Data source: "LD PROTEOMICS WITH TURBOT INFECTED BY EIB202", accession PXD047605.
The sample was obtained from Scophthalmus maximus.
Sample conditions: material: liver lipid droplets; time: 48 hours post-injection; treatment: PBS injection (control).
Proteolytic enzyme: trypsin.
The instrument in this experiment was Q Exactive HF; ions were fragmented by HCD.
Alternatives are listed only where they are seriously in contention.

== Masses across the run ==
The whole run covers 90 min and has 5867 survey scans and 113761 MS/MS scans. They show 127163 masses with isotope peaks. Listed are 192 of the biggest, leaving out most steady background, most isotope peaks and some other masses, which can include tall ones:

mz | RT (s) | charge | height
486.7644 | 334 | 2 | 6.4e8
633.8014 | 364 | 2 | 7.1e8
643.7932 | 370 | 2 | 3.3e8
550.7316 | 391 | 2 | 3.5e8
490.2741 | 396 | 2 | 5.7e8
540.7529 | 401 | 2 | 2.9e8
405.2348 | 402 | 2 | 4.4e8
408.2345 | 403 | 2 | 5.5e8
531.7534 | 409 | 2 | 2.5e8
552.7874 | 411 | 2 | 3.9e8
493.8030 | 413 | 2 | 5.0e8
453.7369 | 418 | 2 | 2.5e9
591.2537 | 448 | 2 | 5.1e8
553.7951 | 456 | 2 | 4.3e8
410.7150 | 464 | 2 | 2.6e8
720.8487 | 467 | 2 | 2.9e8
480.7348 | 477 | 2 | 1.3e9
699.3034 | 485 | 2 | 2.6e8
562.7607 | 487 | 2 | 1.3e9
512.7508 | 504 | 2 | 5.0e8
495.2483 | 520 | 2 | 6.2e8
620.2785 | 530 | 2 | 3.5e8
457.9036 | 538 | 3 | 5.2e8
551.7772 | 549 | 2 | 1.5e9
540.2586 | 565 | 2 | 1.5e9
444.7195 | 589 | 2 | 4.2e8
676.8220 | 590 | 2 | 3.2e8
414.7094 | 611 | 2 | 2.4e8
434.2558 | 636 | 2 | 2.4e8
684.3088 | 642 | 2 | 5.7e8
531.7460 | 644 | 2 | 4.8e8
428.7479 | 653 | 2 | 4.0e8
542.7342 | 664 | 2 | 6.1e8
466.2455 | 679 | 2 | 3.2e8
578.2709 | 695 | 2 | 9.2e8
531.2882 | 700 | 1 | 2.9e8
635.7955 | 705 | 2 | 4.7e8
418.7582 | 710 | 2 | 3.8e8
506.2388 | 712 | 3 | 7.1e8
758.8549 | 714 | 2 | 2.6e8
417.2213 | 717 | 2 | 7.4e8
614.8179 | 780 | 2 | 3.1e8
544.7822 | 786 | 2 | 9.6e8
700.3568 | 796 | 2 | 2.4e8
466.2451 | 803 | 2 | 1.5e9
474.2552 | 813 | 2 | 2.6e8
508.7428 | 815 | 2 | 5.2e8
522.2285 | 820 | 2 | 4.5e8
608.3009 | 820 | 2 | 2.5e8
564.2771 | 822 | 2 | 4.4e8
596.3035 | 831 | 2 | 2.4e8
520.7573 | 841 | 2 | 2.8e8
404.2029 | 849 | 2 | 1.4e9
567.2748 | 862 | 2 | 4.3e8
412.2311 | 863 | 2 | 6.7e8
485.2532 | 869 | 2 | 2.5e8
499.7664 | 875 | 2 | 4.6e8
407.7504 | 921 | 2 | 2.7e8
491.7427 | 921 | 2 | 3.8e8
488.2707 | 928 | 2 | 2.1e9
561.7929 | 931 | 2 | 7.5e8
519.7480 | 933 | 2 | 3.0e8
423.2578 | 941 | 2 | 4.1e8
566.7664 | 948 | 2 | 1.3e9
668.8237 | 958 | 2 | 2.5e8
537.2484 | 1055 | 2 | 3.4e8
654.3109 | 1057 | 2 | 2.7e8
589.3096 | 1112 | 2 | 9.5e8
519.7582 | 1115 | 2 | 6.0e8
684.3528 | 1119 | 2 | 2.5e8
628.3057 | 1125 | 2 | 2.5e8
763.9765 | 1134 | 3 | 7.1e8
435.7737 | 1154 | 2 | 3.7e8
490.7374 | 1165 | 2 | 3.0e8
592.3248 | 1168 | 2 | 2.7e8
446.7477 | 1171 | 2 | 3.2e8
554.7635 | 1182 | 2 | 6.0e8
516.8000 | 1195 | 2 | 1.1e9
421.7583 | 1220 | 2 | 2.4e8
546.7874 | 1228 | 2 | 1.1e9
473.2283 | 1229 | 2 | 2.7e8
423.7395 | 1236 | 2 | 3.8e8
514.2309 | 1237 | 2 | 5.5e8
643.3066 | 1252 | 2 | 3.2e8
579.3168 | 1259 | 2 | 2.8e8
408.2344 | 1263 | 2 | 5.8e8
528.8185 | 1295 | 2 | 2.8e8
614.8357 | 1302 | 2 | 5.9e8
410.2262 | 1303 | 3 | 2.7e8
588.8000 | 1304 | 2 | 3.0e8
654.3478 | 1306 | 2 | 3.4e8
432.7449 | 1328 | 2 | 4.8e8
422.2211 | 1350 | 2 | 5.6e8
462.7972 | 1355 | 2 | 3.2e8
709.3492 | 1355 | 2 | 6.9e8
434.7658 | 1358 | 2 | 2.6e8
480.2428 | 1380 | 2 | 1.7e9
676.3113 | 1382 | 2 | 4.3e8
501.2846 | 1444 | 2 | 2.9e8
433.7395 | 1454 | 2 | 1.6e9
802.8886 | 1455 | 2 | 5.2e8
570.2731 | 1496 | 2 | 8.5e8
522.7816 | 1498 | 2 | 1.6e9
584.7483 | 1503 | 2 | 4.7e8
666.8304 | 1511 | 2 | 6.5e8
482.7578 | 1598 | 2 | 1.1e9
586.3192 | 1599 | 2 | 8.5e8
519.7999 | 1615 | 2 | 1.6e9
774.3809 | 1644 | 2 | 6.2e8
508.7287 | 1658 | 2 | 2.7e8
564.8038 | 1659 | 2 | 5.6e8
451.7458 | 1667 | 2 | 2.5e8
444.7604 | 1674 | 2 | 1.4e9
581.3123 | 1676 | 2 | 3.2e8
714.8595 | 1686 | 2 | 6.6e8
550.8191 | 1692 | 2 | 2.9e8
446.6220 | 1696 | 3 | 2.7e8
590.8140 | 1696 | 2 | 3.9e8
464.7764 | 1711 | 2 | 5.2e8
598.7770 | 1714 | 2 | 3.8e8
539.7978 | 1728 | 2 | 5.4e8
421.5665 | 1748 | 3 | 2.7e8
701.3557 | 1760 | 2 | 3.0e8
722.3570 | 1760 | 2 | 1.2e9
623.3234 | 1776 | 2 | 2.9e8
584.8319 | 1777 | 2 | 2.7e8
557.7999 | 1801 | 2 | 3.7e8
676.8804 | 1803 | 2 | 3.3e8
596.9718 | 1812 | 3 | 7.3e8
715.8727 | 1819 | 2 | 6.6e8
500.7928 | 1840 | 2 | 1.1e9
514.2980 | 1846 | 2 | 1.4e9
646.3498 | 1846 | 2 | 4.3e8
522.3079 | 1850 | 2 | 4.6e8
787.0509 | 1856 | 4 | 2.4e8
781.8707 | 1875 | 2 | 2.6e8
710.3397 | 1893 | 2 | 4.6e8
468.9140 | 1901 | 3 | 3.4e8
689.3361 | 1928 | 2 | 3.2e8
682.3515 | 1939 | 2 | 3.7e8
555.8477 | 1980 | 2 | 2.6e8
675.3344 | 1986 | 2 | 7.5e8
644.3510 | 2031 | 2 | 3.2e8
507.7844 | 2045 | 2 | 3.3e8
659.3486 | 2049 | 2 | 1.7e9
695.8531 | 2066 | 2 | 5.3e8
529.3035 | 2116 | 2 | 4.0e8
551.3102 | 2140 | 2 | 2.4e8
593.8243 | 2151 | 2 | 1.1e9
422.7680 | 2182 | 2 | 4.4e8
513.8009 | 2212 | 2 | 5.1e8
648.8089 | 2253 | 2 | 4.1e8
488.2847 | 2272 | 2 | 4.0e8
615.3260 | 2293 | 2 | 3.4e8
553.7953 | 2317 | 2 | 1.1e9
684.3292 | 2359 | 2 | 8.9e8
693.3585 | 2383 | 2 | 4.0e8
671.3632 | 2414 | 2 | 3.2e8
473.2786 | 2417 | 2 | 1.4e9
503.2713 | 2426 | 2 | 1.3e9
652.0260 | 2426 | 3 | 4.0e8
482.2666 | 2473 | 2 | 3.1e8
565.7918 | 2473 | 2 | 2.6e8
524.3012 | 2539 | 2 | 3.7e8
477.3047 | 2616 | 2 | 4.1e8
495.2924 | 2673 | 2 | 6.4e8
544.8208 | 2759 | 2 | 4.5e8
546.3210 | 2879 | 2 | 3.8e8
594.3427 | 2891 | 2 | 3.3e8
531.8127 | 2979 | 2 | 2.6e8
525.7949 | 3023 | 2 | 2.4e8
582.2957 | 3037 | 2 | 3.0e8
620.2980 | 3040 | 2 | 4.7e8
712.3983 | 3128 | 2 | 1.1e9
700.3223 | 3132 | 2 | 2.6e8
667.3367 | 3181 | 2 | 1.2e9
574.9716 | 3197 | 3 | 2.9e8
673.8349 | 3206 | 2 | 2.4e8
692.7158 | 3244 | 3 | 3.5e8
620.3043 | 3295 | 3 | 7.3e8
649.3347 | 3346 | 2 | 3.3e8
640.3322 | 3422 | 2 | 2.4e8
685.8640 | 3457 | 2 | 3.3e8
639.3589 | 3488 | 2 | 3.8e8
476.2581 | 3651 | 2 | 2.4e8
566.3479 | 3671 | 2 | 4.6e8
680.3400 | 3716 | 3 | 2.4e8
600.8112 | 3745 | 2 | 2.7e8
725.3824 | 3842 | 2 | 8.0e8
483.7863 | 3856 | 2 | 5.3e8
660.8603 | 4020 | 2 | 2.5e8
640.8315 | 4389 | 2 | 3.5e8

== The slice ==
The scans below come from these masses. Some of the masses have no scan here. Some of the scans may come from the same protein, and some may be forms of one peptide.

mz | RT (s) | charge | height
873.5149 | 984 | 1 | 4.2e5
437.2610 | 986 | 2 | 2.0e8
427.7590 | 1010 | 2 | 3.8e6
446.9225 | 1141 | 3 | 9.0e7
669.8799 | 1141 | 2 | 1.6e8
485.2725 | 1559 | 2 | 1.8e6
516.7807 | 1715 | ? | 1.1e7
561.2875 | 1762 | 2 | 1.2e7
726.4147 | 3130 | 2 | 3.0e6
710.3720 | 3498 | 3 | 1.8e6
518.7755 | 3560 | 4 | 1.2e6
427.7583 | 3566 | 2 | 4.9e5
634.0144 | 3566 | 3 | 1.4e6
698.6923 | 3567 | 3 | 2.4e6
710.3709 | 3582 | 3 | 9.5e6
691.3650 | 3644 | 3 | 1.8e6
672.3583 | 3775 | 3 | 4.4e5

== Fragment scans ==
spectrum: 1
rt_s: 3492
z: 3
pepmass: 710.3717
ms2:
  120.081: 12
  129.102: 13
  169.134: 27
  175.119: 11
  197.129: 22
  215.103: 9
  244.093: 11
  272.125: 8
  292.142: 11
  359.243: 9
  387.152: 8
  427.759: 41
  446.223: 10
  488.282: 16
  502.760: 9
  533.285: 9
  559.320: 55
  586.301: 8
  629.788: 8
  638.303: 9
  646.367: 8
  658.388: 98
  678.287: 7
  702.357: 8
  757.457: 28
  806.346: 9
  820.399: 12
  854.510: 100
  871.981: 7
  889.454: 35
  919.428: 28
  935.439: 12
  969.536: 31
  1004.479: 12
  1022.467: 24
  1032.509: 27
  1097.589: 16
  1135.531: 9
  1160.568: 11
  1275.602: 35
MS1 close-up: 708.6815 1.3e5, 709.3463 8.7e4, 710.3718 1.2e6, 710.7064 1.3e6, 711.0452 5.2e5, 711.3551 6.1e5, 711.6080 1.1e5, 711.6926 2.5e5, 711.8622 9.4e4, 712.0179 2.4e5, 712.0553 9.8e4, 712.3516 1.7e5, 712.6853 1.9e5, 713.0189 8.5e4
ID: GDVDPH[+57.0215]QLLQDPVVAEIAR - 75%
Protein: alcohol dehydrogenase (NADP(+)) (tat, A0A8D3E3R1), if the peptide is right
Identified fragments: 175.119 [y1] | 359.243 [y3] | 488.282 [y4] | 559.320 [y5] | 658.388 [y6] | 757.457 [y7] | 854.510 [y8] | 427.759 [y8²⁺] | 969.536 [y9] | 1097.589 [y10] | 871.981 [y15²⁺] | 272.125 [b3] | 387.152 [b4] | 678.287 [b6] | 806.346 [b7] | 919.428 [b8] | 1032.509 [b9] | 1160.568 [b10] | 1275.602 [b11] | 638.303 [b11²⁺] | 629.788 [b11-NH3²⁺] | 169.134 [int PV-CO] | 197.129 [int PV] | 215.103 [int DV] | 244.093 [int QD] | 292.142 [int PH[+57.0215]] | 533.285 [int PH[+57.0215]QL] | 646.367 [int PH[+57.0215]QLL]

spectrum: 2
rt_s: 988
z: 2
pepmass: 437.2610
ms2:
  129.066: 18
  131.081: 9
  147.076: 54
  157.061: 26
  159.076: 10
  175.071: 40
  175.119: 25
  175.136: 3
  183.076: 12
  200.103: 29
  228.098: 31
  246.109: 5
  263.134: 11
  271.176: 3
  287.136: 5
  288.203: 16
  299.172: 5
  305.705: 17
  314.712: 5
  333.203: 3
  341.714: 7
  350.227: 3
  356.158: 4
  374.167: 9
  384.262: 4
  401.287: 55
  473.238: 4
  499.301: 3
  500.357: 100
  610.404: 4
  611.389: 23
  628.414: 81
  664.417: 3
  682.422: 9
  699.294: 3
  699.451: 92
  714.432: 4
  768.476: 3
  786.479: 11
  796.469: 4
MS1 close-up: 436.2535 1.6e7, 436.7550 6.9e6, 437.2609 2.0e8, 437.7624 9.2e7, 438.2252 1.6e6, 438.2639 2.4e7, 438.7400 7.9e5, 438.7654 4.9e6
ID: SSAQVLLR - 99%
Protein: alcohol dehydrogenase (NADP(+)) (tat, A0A8D3E3R1)
Identified fragments: 175.119 [y1] | 288.203 [y2] | 401.287 [y3] | 500.357 [y4] | 628.414 [y5] | 314.712 [y5²⁺] | 699.451 [y6] | 350.227 [y6²⁺] | 786.479 [y7] | 175.071 [b2] | 246.109 [b3] | 374.167 [b4] | 473.238 [b5] | 271.176 [y2-NH3] | 384.262 [y3-NH3] | 611.389 [y5-NH3] | 682.422 [y6-NH3] | 341.714 [y6-NH3²⁺] | 768.476 [y7-H2O] | 157.061 [b2-H2O] | 228.098 [b3-H2O] | 356.158 [b4-H2O] | 147.076 [a2] | 131.081 [int SA-CO] | 159.076 [int SA] | 200.103 [int AQ] | 287.136 [int SAQ] | 299.172 [int AQV]

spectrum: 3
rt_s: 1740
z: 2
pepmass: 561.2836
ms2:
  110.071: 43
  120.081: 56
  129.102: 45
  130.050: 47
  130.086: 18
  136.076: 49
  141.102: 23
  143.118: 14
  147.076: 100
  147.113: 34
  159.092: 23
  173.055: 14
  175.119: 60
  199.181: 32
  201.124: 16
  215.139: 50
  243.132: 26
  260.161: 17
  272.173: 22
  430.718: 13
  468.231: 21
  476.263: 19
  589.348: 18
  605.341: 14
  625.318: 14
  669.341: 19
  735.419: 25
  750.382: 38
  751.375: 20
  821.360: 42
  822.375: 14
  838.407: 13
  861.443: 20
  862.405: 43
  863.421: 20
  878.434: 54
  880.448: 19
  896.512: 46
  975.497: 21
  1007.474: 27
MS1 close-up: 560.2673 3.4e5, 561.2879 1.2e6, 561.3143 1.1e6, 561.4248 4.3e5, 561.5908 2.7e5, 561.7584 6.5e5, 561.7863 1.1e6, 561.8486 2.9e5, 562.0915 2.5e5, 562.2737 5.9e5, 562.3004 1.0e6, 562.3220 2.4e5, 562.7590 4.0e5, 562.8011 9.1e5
ID: GDVDPHQLLQ - 65%
Protein: alcohol dehydrogenase (NADP(+)) (tat, A0A8D3E3R1), if the peptide is right
Identified fragments: 147.076 [y1] | 260.161 [y2] | 735.419 [y6] | 173.055 [b2] | 862.405 [b8] | 975.497 [b9] | 130.050 [y1-NH3] | 243.132 [y2-NH3] | 476.263 [int PHQL] | 589.348 [int PHQLL] | 110.071 [imm(H)]

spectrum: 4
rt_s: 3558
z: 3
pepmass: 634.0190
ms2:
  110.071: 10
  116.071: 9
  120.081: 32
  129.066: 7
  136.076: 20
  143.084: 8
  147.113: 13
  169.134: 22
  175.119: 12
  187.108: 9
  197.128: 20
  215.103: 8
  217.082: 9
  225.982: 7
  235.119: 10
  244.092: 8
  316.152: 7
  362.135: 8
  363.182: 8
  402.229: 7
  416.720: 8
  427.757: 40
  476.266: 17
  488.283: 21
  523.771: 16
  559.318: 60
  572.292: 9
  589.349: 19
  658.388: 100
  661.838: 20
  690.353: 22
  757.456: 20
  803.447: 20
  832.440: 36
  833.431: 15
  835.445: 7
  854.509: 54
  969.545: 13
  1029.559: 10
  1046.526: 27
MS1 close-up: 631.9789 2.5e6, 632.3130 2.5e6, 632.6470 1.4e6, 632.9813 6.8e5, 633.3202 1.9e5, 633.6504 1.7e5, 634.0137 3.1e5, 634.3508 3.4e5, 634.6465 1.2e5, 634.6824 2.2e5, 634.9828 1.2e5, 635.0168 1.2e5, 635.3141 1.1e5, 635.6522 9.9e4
ID: VDPHQLLQDPVVAEIAR - 90%
Protein: alcohol dehydrogenase (NADP(+)) (tat, A0A8D3E3R1)
Identified fragments: 175.119 [y1] | 488.283 [y4] | 559.318 [y5] | 658.388 [y6] | 757.456 [y7] | 854.509 [y8] | 427.757 [y8²⁺] | 969.545 [y9] | 215.103 [b2] | 690.353 [b6] | 803.447 [b7] | 402.229 [b7²⁺] | 1046.526 [b9] | 523.771 [b9²⁺] | 572.292 [b10²⁺] | 476.266 [y9-H2O²⁺] | 187.108 [a2] | 169.134 [int PV-CO] | 197.128 [int PV] | 235.119 [int PH] | 244.092 [int QD] | 589.349 [int PHQLL] | 110.071 [imm(H)]

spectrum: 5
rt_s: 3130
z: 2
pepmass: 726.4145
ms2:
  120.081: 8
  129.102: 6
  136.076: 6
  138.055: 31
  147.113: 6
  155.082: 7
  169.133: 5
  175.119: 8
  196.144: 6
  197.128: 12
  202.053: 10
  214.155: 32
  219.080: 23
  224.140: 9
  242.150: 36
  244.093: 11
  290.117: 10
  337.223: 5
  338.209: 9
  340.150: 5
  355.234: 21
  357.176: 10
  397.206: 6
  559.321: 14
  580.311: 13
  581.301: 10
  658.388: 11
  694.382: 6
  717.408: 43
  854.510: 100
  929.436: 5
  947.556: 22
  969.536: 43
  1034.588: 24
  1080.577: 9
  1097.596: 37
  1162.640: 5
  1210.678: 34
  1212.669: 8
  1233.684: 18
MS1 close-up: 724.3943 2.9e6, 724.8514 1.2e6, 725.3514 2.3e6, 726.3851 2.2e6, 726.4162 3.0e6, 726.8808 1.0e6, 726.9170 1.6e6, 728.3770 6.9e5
Relative to scan 4, the neutral mass is about 448.22 Da lighter. The peaks in common include that scan's y1, y5, y6, y8 and y9. Moved by the same mass: that scan's b7 to 355.234 (b3 here).
ID: QLLQDPVVAEIAR - 99%
Protein: alcohol dehydrogenase (NADP(+)) (tat, A0A8D3E3R1)
Identified fragments: 175.119 [y1] | 559.321 [y5] | 658.388 [y6] | 854.510 [y8] | 969.536 [y9] | 1097.596 [y10] | 1210.678 [y11] | 242.150 [b2] | 355.234 [b3] | 1080.577 [y10-NH3] | 224.140 [b2-H2O] | 337.223 [b3-H2O] | 338.209 [b3-NH3] | 580.311 [b5-H2O] | 214.155 [a2] | 717.408 [p-H2O²⁺] | 169.133 [int PV-CO] | 197.128 [int PV] | 244.093 [int QD] | 357.176 [int LQD]

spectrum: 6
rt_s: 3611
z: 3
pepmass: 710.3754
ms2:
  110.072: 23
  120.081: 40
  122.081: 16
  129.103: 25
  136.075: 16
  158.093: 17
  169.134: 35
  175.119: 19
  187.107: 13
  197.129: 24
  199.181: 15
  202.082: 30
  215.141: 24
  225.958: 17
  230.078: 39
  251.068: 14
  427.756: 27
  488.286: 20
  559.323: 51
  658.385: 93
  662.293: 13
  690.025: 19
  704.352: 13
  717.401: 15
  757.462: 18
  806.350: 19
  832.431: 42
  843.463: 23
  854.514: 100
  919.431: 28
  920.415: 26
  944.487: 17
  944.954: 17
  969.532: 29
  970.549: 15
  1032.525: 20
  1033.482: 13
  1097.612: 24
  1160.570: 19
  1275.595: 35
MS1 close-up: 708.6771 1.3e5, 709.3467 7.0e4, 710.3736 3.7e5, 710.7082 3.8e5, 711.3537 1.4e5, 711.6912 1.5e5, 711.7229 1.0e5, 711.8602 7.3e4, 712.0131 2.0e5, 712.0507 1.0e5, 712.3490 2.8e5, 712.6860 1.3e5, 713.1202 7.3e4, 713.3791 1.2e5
Against scan 4, this peptide measures about 229.07 Da heavier. Shared peaks include scan 4's y1, y4, y5, y6, y7, y8, y8²⁺ and y9. Moved by the same mass: that scan's b6 to 919.431 (b8 here), b7 to 1032.525 (b9 here), b9 to 1275.595 (b11 here).
ID: [+57.0215]-GDVDPHQLLQDPVVAEIAR - 55%; else GD[+57.0215]VDPHQLLQDPVVAEIAR - 10%
Protein: alcohol dehydrogenase (NADP(+)) (tat, A0A8D3E3R1), if the peptide is right
Identified fragments under the best match: 175.119 [y1] | 488.286 [y4] | 559.323 [y5] | 658.385 [y6] | 757.462 [y7] | 854.514 [y8] | 427.756 [y8²⁺] | 969.532 [y9] | 1097.612 [y10] | 843.463 [y15²⁺] | 230.078 [b2] | 806.350 [b7] | 919.431 [b8] | 1032.525 [b9] | 1160.570 [b10] | 1275.595 [b11] | 158.093 [y1-NH3] | 717.401 [y13-H2O²⁺] | 202.082 [a2] | 169.134 [int PV-CO] | 197.129 [int PV] | 110.072 [imm(H)]

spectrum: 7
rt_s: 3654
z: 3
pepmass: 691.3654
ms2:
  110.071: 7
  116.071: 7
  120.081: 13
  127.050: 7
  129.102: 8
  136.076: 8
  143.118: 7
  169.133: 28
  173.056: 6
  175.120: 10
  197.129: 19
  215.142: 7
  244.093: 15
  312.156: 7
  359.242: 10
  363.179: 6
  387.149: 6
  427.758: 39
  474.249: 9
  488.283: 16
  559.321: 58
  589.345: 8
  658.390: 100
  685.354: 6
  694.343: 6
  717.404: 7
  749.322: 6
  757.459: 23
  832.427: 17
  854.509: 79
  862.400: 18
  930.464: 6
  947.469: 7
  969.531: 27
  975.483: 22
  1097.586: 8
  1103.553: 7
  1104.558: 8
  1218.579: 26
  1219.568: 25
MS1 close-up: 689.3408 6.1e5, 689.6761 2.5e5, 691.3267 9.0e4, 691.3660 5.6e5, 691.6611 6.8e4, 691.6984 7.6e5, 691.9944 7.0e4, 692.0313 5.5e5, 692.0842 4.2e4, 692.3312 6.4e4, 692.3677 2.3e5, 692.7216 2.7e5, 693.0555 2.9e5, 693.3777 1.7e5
Against scan 4, this peptide measures about 172.04 Da heavier. Shared peaks include scan 4's y1, y4, y5, y6, y7, y8, y8²⁺ and y9. Shifted by that mass: scan 4's b2 to 387.149 (b4 here), b6 to 862.400 (b8 here), b7 to 975.483 (b9 here), b9 to 1218.579 (b11 here).
ID: GDVDPHQLLQDPVVAEIAR - 99%
Protein: alcohol dehydrogenase (NADP(+)) (tat, A0A8D3E3R1)
Identified fragments: 175.120 [y1] | 359.242 [y3] | 488.283 [y4] | 559.321 [y5] | 658.390 [y6] | 757.459 [y7] | 854.509 [y8] | 427.758 [y8²⁺] | 969.531 [y9] | 1097.586 [y10] | 173.056 [b2] | 387.149 [b4] | 749.322 [b7] | 862.400 [b8] | 975.483 [b9] | 1103.553 [b10] | 1218.579 [b11] | 717.404 [y13-H2O²⁺] | 685.354 [p-H2O³⁺] | 169.133 [int PV-CO] | 197.129 [int PV] | 244.093 [int QD] | 312.156 [int VDP] | 363.179 [int PHQ] | 589.345 [int PHQLL] | 110.071 [imm(H)] | 1104.558 [b10 iso1]

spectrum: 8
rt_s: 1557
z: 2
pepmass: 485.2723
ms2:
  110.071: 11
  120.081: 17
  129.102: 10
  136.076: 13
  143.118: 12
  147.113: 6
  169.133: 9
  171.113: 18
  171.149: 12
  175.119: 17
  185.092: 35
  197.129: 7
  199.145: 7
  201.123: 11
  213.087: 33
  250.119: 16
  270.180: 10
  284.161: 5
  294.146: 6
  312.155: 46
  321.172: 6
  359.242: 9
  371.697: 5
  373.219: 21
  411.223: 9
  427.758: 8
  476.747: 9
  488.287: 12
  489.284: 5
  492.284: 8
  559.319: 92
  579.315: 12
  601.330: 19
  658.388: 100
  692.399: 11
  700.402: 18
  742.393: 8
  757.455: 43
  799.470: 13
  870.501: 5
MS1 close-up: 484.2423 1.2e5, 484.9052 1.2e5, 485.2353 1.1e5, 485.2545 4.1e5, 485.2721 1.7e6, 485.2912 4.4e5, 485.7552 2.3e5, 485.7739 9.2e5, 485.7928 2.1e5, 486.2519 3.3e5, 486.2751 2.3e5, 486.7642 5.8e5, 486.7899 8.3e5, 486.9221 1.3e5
Against scan 5, the neutral mass is about 482.28 Da lighter. Shared peaks include scan 5's y1, y5 and y6.
ID: DPVVAEIAR - 99%
Protein: alcohol dehydrogenase (NADP(+)) (tat, A0A8D3E3R1)
Identified fragments: 175.119 [y1] | 359.242 [y3] | 488.287 [y4] | 559.319 [y5] | 658.388 [y6] | 757.455 [y7] | 427.758 [y8²⁺] | 213.087 [b2] | 312.155 [b3] | 411.223 [b4] | 294.146 [b3-H2O] | 185.092 [a2] | 284.161 [a3] | 143.118 [int VA-CO] | 169.133 [int PV-CO] | 171.113 [int VA] | 171.149 [int VV-CO] | 197.129 [int PV] | 199.145 [int VV] | 270.180 [int VVA]

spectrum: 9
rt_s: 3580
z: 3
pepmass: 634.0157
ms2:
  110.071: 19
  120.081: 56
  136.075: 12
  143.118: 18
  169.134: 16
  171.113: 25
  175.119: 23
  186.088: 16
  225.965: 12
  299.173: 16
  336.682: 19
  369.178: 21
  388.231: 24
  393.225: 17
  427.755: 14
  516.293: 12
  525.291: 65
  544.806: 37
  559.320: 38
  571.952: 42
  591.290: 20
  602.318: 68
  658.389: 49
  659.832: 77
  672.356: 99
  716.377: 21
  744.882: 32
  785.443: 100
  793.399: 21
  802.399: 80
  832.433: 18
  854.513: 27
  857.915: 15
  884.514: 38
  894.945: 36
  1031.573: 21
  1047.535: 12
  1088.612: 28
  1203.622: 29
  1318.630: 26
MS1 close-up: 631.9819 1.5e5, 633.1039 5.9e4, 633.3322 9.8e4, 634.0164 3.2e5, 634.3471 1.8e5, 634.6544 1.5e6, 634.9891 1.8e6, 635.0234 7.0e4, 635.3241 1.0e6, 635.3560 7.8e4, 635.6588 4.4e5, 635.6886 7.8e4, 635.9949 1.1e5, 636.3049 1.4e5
Same precursor as scan 4 and at about the same time. Recurring here: scan 4's y1, y5, y6, y8 and y8²⁺.
ID: VDPHQLLQDPVVAEIAR - 80%
Protein: alcohol dehydrogenase (NADP(+)) (tat, A0A8D3E3R1), if the peptide is right
Identified fragments: 175.119 [y1] | 559.320 [y5] | 658.389 [y6] | 854.513 [y8] | 427.755 [y8²⁺] | 110.071 [imm(H)]

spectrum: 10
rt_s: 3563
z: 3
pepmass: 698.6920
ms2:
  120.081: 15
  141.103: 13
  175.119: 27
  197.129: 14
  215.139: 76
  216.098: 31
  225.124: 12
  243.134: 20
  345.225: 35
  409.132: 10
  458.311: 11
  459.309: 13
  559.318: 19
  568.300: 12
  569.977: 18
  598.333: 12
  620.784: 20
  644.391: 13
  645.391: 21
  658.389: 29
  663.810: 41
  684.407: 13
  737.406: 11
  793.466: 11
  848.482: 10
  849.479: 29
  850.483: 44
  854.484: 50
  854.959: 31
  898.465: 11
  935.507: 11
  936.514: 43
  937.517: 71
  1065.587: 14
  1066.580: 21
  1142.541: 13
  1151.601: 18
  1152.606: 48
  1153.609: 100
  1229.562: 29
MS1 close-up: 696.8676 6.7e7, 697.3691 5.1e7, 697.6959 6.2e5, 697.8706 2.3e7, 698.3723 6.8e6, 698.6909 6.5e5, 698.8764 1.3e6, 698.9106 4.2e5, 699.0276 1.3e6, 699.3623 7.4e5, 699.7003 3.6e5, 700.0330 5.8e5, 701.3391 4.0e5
ID: GDVDPHQLLQDPVVAEIAR with a sodium ion in place of a proton (+21.982 Da); the site is not settled - 40%
Protein: alcohol dehydrogenase (NADP(+)) (tat, A0A8D3E3R1), if the peptide is right
Identified fragments: 175.119 [y1] | 559.318 [y5] | 658.389 [y6] | 409.132 [b4] | 620.784 [b11²⁺]

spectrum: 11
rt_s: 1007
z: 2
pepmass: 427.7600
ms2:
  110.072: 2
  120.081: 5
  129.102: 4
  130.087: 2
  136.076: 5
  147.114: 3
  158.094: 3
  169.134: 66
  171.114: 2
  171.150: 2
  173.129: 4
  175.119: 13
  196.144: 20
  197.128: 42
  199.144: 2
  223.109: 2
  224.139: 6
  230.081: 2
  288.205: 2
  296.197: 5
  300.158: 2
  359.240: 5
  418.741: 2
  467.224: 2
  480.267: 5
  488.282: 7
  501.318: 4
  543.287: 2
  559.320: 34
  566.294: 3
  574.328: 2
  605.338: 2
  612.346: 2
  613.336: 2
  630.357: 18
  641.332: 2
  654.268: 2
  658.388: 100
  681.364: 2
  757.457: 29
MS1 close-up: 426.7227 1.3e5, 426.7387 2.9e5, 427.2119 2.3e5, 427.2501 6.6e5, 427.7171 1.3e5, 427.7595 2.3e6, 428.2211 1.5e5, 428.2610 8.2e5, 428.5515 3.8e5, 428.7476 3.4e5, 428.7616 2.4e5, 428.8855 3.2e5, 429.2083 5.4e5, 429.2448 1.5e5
Against scan 8, this peptide measures about 115.02 Da lighter. The peaks in common include scan 8's y1, y3, y4, y5, y6 and y7. Shifted by that mass: scan 8's b3 to 197.128 (b2 here), b4 to 296.197 (b3 here).
ID: PVVAEIAR - 99%
Protein: alcohol dehydrogenase (NADP(+)) (tat, A0A8D3E3R1)
Identified fragments: 175.119 [y1] | 359.240 [y3] | 488.282 [y4] | 559.320 [y5] | 658.388 [y6] | 757.457 [y7] | 197.128 [b2] | 296.197 [b3] | 158.094 [y1-NH3] | 169.134 [a2] | 171.114 [int VA] | 171.150 [int VV-CO] | 199.144 [int VV] | 300.158 [int VAE]

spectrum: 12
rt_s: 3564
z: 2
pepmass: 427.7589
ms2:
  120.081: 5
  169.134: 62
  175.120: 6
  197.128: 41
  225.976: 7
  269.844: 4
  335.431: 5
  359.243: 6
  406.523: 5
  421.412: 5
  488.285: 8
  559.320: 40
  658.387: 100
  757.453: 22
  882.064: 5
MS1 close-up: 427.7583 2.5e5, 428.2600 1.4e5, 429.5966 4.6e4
The same precursor as scan 11, but 43 min later. The peaks in common include scan 11's b2, y1, y3, y4, y5, y6 and y7.
ID: PVVAEIAR - 99%
Protein: alcohol dehydrogenase (NADP(+)) (tat, A0A8D3E3R1)
Identified fragments: 175.120 [y1] | 359.243 [y3] | 488.285 [y4] | 559.320 [y5] | 658.387 [y6] | 757.453 [y7] | 197.128 [b2] | 169.134 [a2]

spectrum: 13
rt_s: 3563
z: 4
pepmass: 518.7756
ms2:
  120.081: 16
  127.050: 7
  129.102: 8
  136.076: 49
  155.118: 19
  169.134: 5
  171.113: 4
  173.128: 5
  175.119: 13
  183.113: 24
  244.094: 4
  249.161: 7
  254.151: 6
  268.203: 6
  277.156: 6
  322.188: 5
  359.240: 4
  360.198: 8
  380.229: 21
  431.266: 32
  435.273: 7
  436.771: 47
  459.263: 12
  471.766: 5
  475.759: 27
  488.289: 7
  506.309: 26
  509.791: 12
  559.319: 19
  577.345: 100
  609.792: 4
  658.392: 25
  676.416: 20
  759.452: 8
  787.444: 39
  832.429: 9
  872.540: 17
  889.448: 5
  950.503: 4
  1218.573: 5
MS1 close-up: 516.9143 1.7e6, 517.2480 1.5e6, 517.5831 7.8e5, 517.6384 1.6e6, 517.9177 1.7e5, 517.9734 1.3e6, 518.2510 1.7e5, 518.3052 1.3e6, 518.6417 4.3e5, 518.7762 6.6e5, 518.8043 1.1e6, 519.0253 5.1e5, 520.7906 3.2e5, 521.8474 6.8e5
The same neutral mass as scan 7, in a different charge state, but 2 min earlier. Shared peaks include scan 7's b11, y1, y3, y5 and y6.
ID: GDVDPHQLLQDPVVAEIAR - 90%
Protein: alcohol dehydrogenase (NADP(+)) (tat, A0A8D3E3R1)
Identified fragments: 175.119 [y1] | 359.240 [y3] | 559.319 [y5] | 658.392 [y6] | 475.759 [y17⁴⁺] | 1218.573 [b11] | 609.792 [b11²⁺]

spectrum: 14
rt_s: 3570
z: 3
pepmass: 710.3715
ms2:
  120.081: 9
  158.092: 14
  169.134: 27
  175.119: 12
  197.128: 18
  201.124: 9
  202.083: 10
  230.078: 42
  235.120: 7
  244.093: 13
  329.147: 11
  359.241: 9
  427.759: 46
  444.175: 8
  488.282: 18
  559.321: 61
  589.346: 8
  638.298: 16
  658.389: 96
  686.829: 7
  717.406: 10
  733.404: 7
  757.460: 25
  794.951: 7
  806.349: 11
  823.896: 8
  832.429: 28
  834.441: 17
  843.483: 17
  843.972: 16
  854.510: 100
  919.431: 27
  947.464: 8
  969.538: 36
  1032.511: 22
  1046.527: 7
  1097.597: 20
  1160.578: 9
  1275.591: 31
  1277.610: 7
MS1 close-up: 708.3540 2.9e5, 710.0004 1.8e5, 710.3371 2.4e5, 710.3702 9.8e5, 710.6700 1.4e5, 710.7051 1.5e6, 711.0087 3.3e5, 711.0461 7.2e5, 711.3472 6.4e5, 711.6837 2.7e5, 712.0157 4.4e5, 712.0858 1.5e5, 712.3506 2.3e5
Against scan 7, the neutral mass is about 57.02 Da heavier. Recurring here: that scan's y4, y5, y6, y7, y8, y8²⁺, y9 and y10. Moved by the same mass: that scan's b2 to 230.078, b4 to 444.175, b7 to 806.349, b8 to 919.431, b9 to 1032.511.
ID: [+57.0215]-GDVDPHQLLQDPVVAEIAR - 60%; else GD[+57.0215]VDPHQLLQDPVVAEIAR - 10%
Protein: alcohol dehydrogenase (NADP(+)) (tat, A0A8D3E3R1), if the peptide is right
Identified fragments under the best match: 175.119 [y1] | 359.241 [y3] | 488.282 [y4] | 559.321 [y5] | 658.389 [y6] | 757.460 [y7] | 854.510 [y8] | 427.759 [y8²⁺] | 969.538 [y9] | 1097.597 [y10] | 794.951 [y14²⁺] | 230.078 [b2] | 329.147 [b3] | 444.175 [b4] | 806.349 [b7] | 919.431 [b8] | 1032.511 [b9] | 1160.578 [b10] | 1275.591 [b11] | 638.298 [b11²⁺] | 686.829 [b12²⁺] | 158.092 [y1-NH3] | 717.406 [y13-H2O²⁺] | 202.083 [a2] | 169.134 [int PV-CO] | 197.128 [int PV] | 235.120 [int PH] | 244.093 [int QD] | 589.346 [int PHQLL]

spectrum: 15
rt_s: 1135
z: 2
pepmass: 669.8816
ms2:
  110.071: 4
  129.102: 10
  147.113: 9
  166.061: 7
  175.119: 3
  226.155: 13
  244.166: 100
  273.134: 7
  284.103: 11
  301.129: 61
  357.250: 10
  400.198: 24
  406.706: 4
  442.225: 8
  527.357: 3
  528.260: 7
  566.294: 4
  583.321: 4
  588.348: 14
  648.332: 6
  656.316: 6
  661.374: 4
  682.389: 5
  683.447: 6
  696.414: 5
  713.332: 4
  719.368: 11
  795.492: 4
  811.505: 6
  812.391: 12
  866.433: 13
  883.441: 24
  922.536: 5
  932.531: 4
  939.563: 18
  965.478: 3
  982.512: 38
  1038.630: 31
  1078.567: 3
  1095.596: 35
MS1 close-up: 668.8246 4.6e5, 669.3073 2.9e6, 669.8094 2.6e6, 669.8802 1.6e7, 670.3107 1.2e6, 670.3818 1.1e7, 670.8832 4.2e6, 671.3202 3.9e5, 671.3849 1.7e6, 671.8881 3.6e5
ID: YHVQQGVAVIPK - 99%
Protein: alcohol dehydrogenase (NADP(+)) (tat, A0A8D3E3R1)
Identified fragments: 147.113 [y1] | 244.166 [y2] | 357.250 [y3] | 527.357 [y5] | 683.447 [y7] | 811.505 [y8] | 939.563 [y9] | 1038.630 [y10] | 588.348 [y11²⁺] | 301.129 [b2] | 400.198 [b3] | 528.260 [b4] | 656.316 [b5] | 713.332 [b6] | 406.706 [b7²⁺] | 883.441 [b8] | 442.225 [b8²⁺] | 982.512 [b9] | 1095.596 [b10] | 129.102 [y1-H2O] | 226.155 [y2-H2O] | 922.536 [y9-NH3] | 965.478 [b9-NH3] | 1078.567 [b10-NH3] | 273.134 [a2] | 661.374 [p-NH3²⁺] | 110.071 [imm(H)]

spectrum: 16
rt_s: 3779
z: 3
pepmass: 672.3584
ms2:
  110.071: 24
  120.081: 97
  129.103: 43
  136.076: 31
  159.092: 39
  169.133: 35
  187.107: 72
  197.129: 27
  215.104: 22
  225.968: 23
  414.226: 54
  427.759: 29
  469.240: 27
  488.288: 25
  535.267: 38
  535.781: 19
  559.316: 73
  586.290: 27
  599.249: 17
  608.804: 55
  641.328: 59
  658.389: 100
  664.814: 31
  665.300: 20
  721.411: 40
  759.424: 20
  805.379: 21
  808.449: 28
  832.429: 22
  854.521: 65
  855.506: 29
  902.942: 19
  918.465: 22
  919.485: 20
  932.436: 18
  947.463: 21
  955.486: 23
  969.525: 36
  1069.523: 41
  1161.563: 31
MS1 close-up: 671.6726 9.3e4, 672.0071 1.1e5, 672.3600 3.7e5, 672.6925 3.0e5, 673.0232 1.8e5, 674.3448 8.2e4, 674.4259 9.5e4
Against scan 13, this peptide measures about 57.02 Da lighter. The peaks in common include scan 13's y5 and y6. Moved by the same mass: that scan's b11 to 1161.563 (b10 here).
ID: DVDPHQLLQDPVVAEIAR - 90%
Protein: alcohol dehydrogenase (NADP(+)) (tat, A0A8D3E3R1)
Identified fragments: 488.288 [y4] | 559.316 [y5] | 658.389 [y6] | 854.521 [y8] | 427.759 [y8²⁺] | 969.525 [y9] | 215.104 [b2] | 805.379 [b7] | 918.465 [b8] | 1161.563 [b10] | 187.107 [a2] | 110.071 [imm(H)]

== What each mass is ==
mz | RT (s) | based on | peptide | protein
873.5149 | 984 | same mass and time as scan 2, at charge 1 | SSAQVLLR | tat
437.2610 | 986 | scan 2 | SSAQVLLR | tat
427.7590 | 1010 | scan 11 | PVVAEIAR | tat
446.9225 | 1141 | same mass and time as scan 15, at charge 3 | YHVQQGVAVIPK | tat
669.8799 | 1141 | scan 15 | YHVQQGVAVIPK | tat
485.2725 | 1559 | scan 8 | DPVVAEIAR | tat
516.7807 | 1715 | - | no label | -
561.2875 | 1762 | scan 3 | GDVDPHQLLQ (uncertain) | tat, if the peptide is right
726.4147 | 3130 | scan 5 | QLLQDPVVAEIAR | tat
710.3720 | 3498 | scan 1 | GDVDPH[+57.0215]QLLQDPVVAEIAR (uncertain) | tat, if the peptide is right
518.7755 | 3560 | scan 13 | GDVDPHQLLQDPVVAEIAR | tat
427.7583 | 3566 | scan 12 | PVVAEIAR | tat
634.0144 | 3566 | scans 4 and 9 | VDPHQLLQDPVVAEIAR | tat
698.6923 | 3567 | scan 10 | GDVDPHQLLQDPVVAEIAR plus a sodium ion in place of a proton (+21.982 Da), site not determined (only a guess) | tat, if the peptide is right
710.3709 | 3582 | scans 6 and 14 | [+57.0215]-GDVDPHQLLQDPVVAEIAR (uncertain) | tat, if the peptide is right
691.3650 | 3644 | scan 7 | GDVDPHQLLQDPVVAEIAR | tat
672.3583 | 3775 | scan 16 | DVDPHQLLQDPVVAEIAR | tat

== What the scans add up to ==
- Scans 2, 4, 5, 7, 8, 11, 12, 13, 15 and 16: 8 peptides of alcohol dehydrogenase (NADP(+)) (tat, A0A8D3E3R1). These scans cover residues 429-447 and 452-471 of its 521 residues. Scans 1, 3, 6, 9, 10 and 14 may belong here too.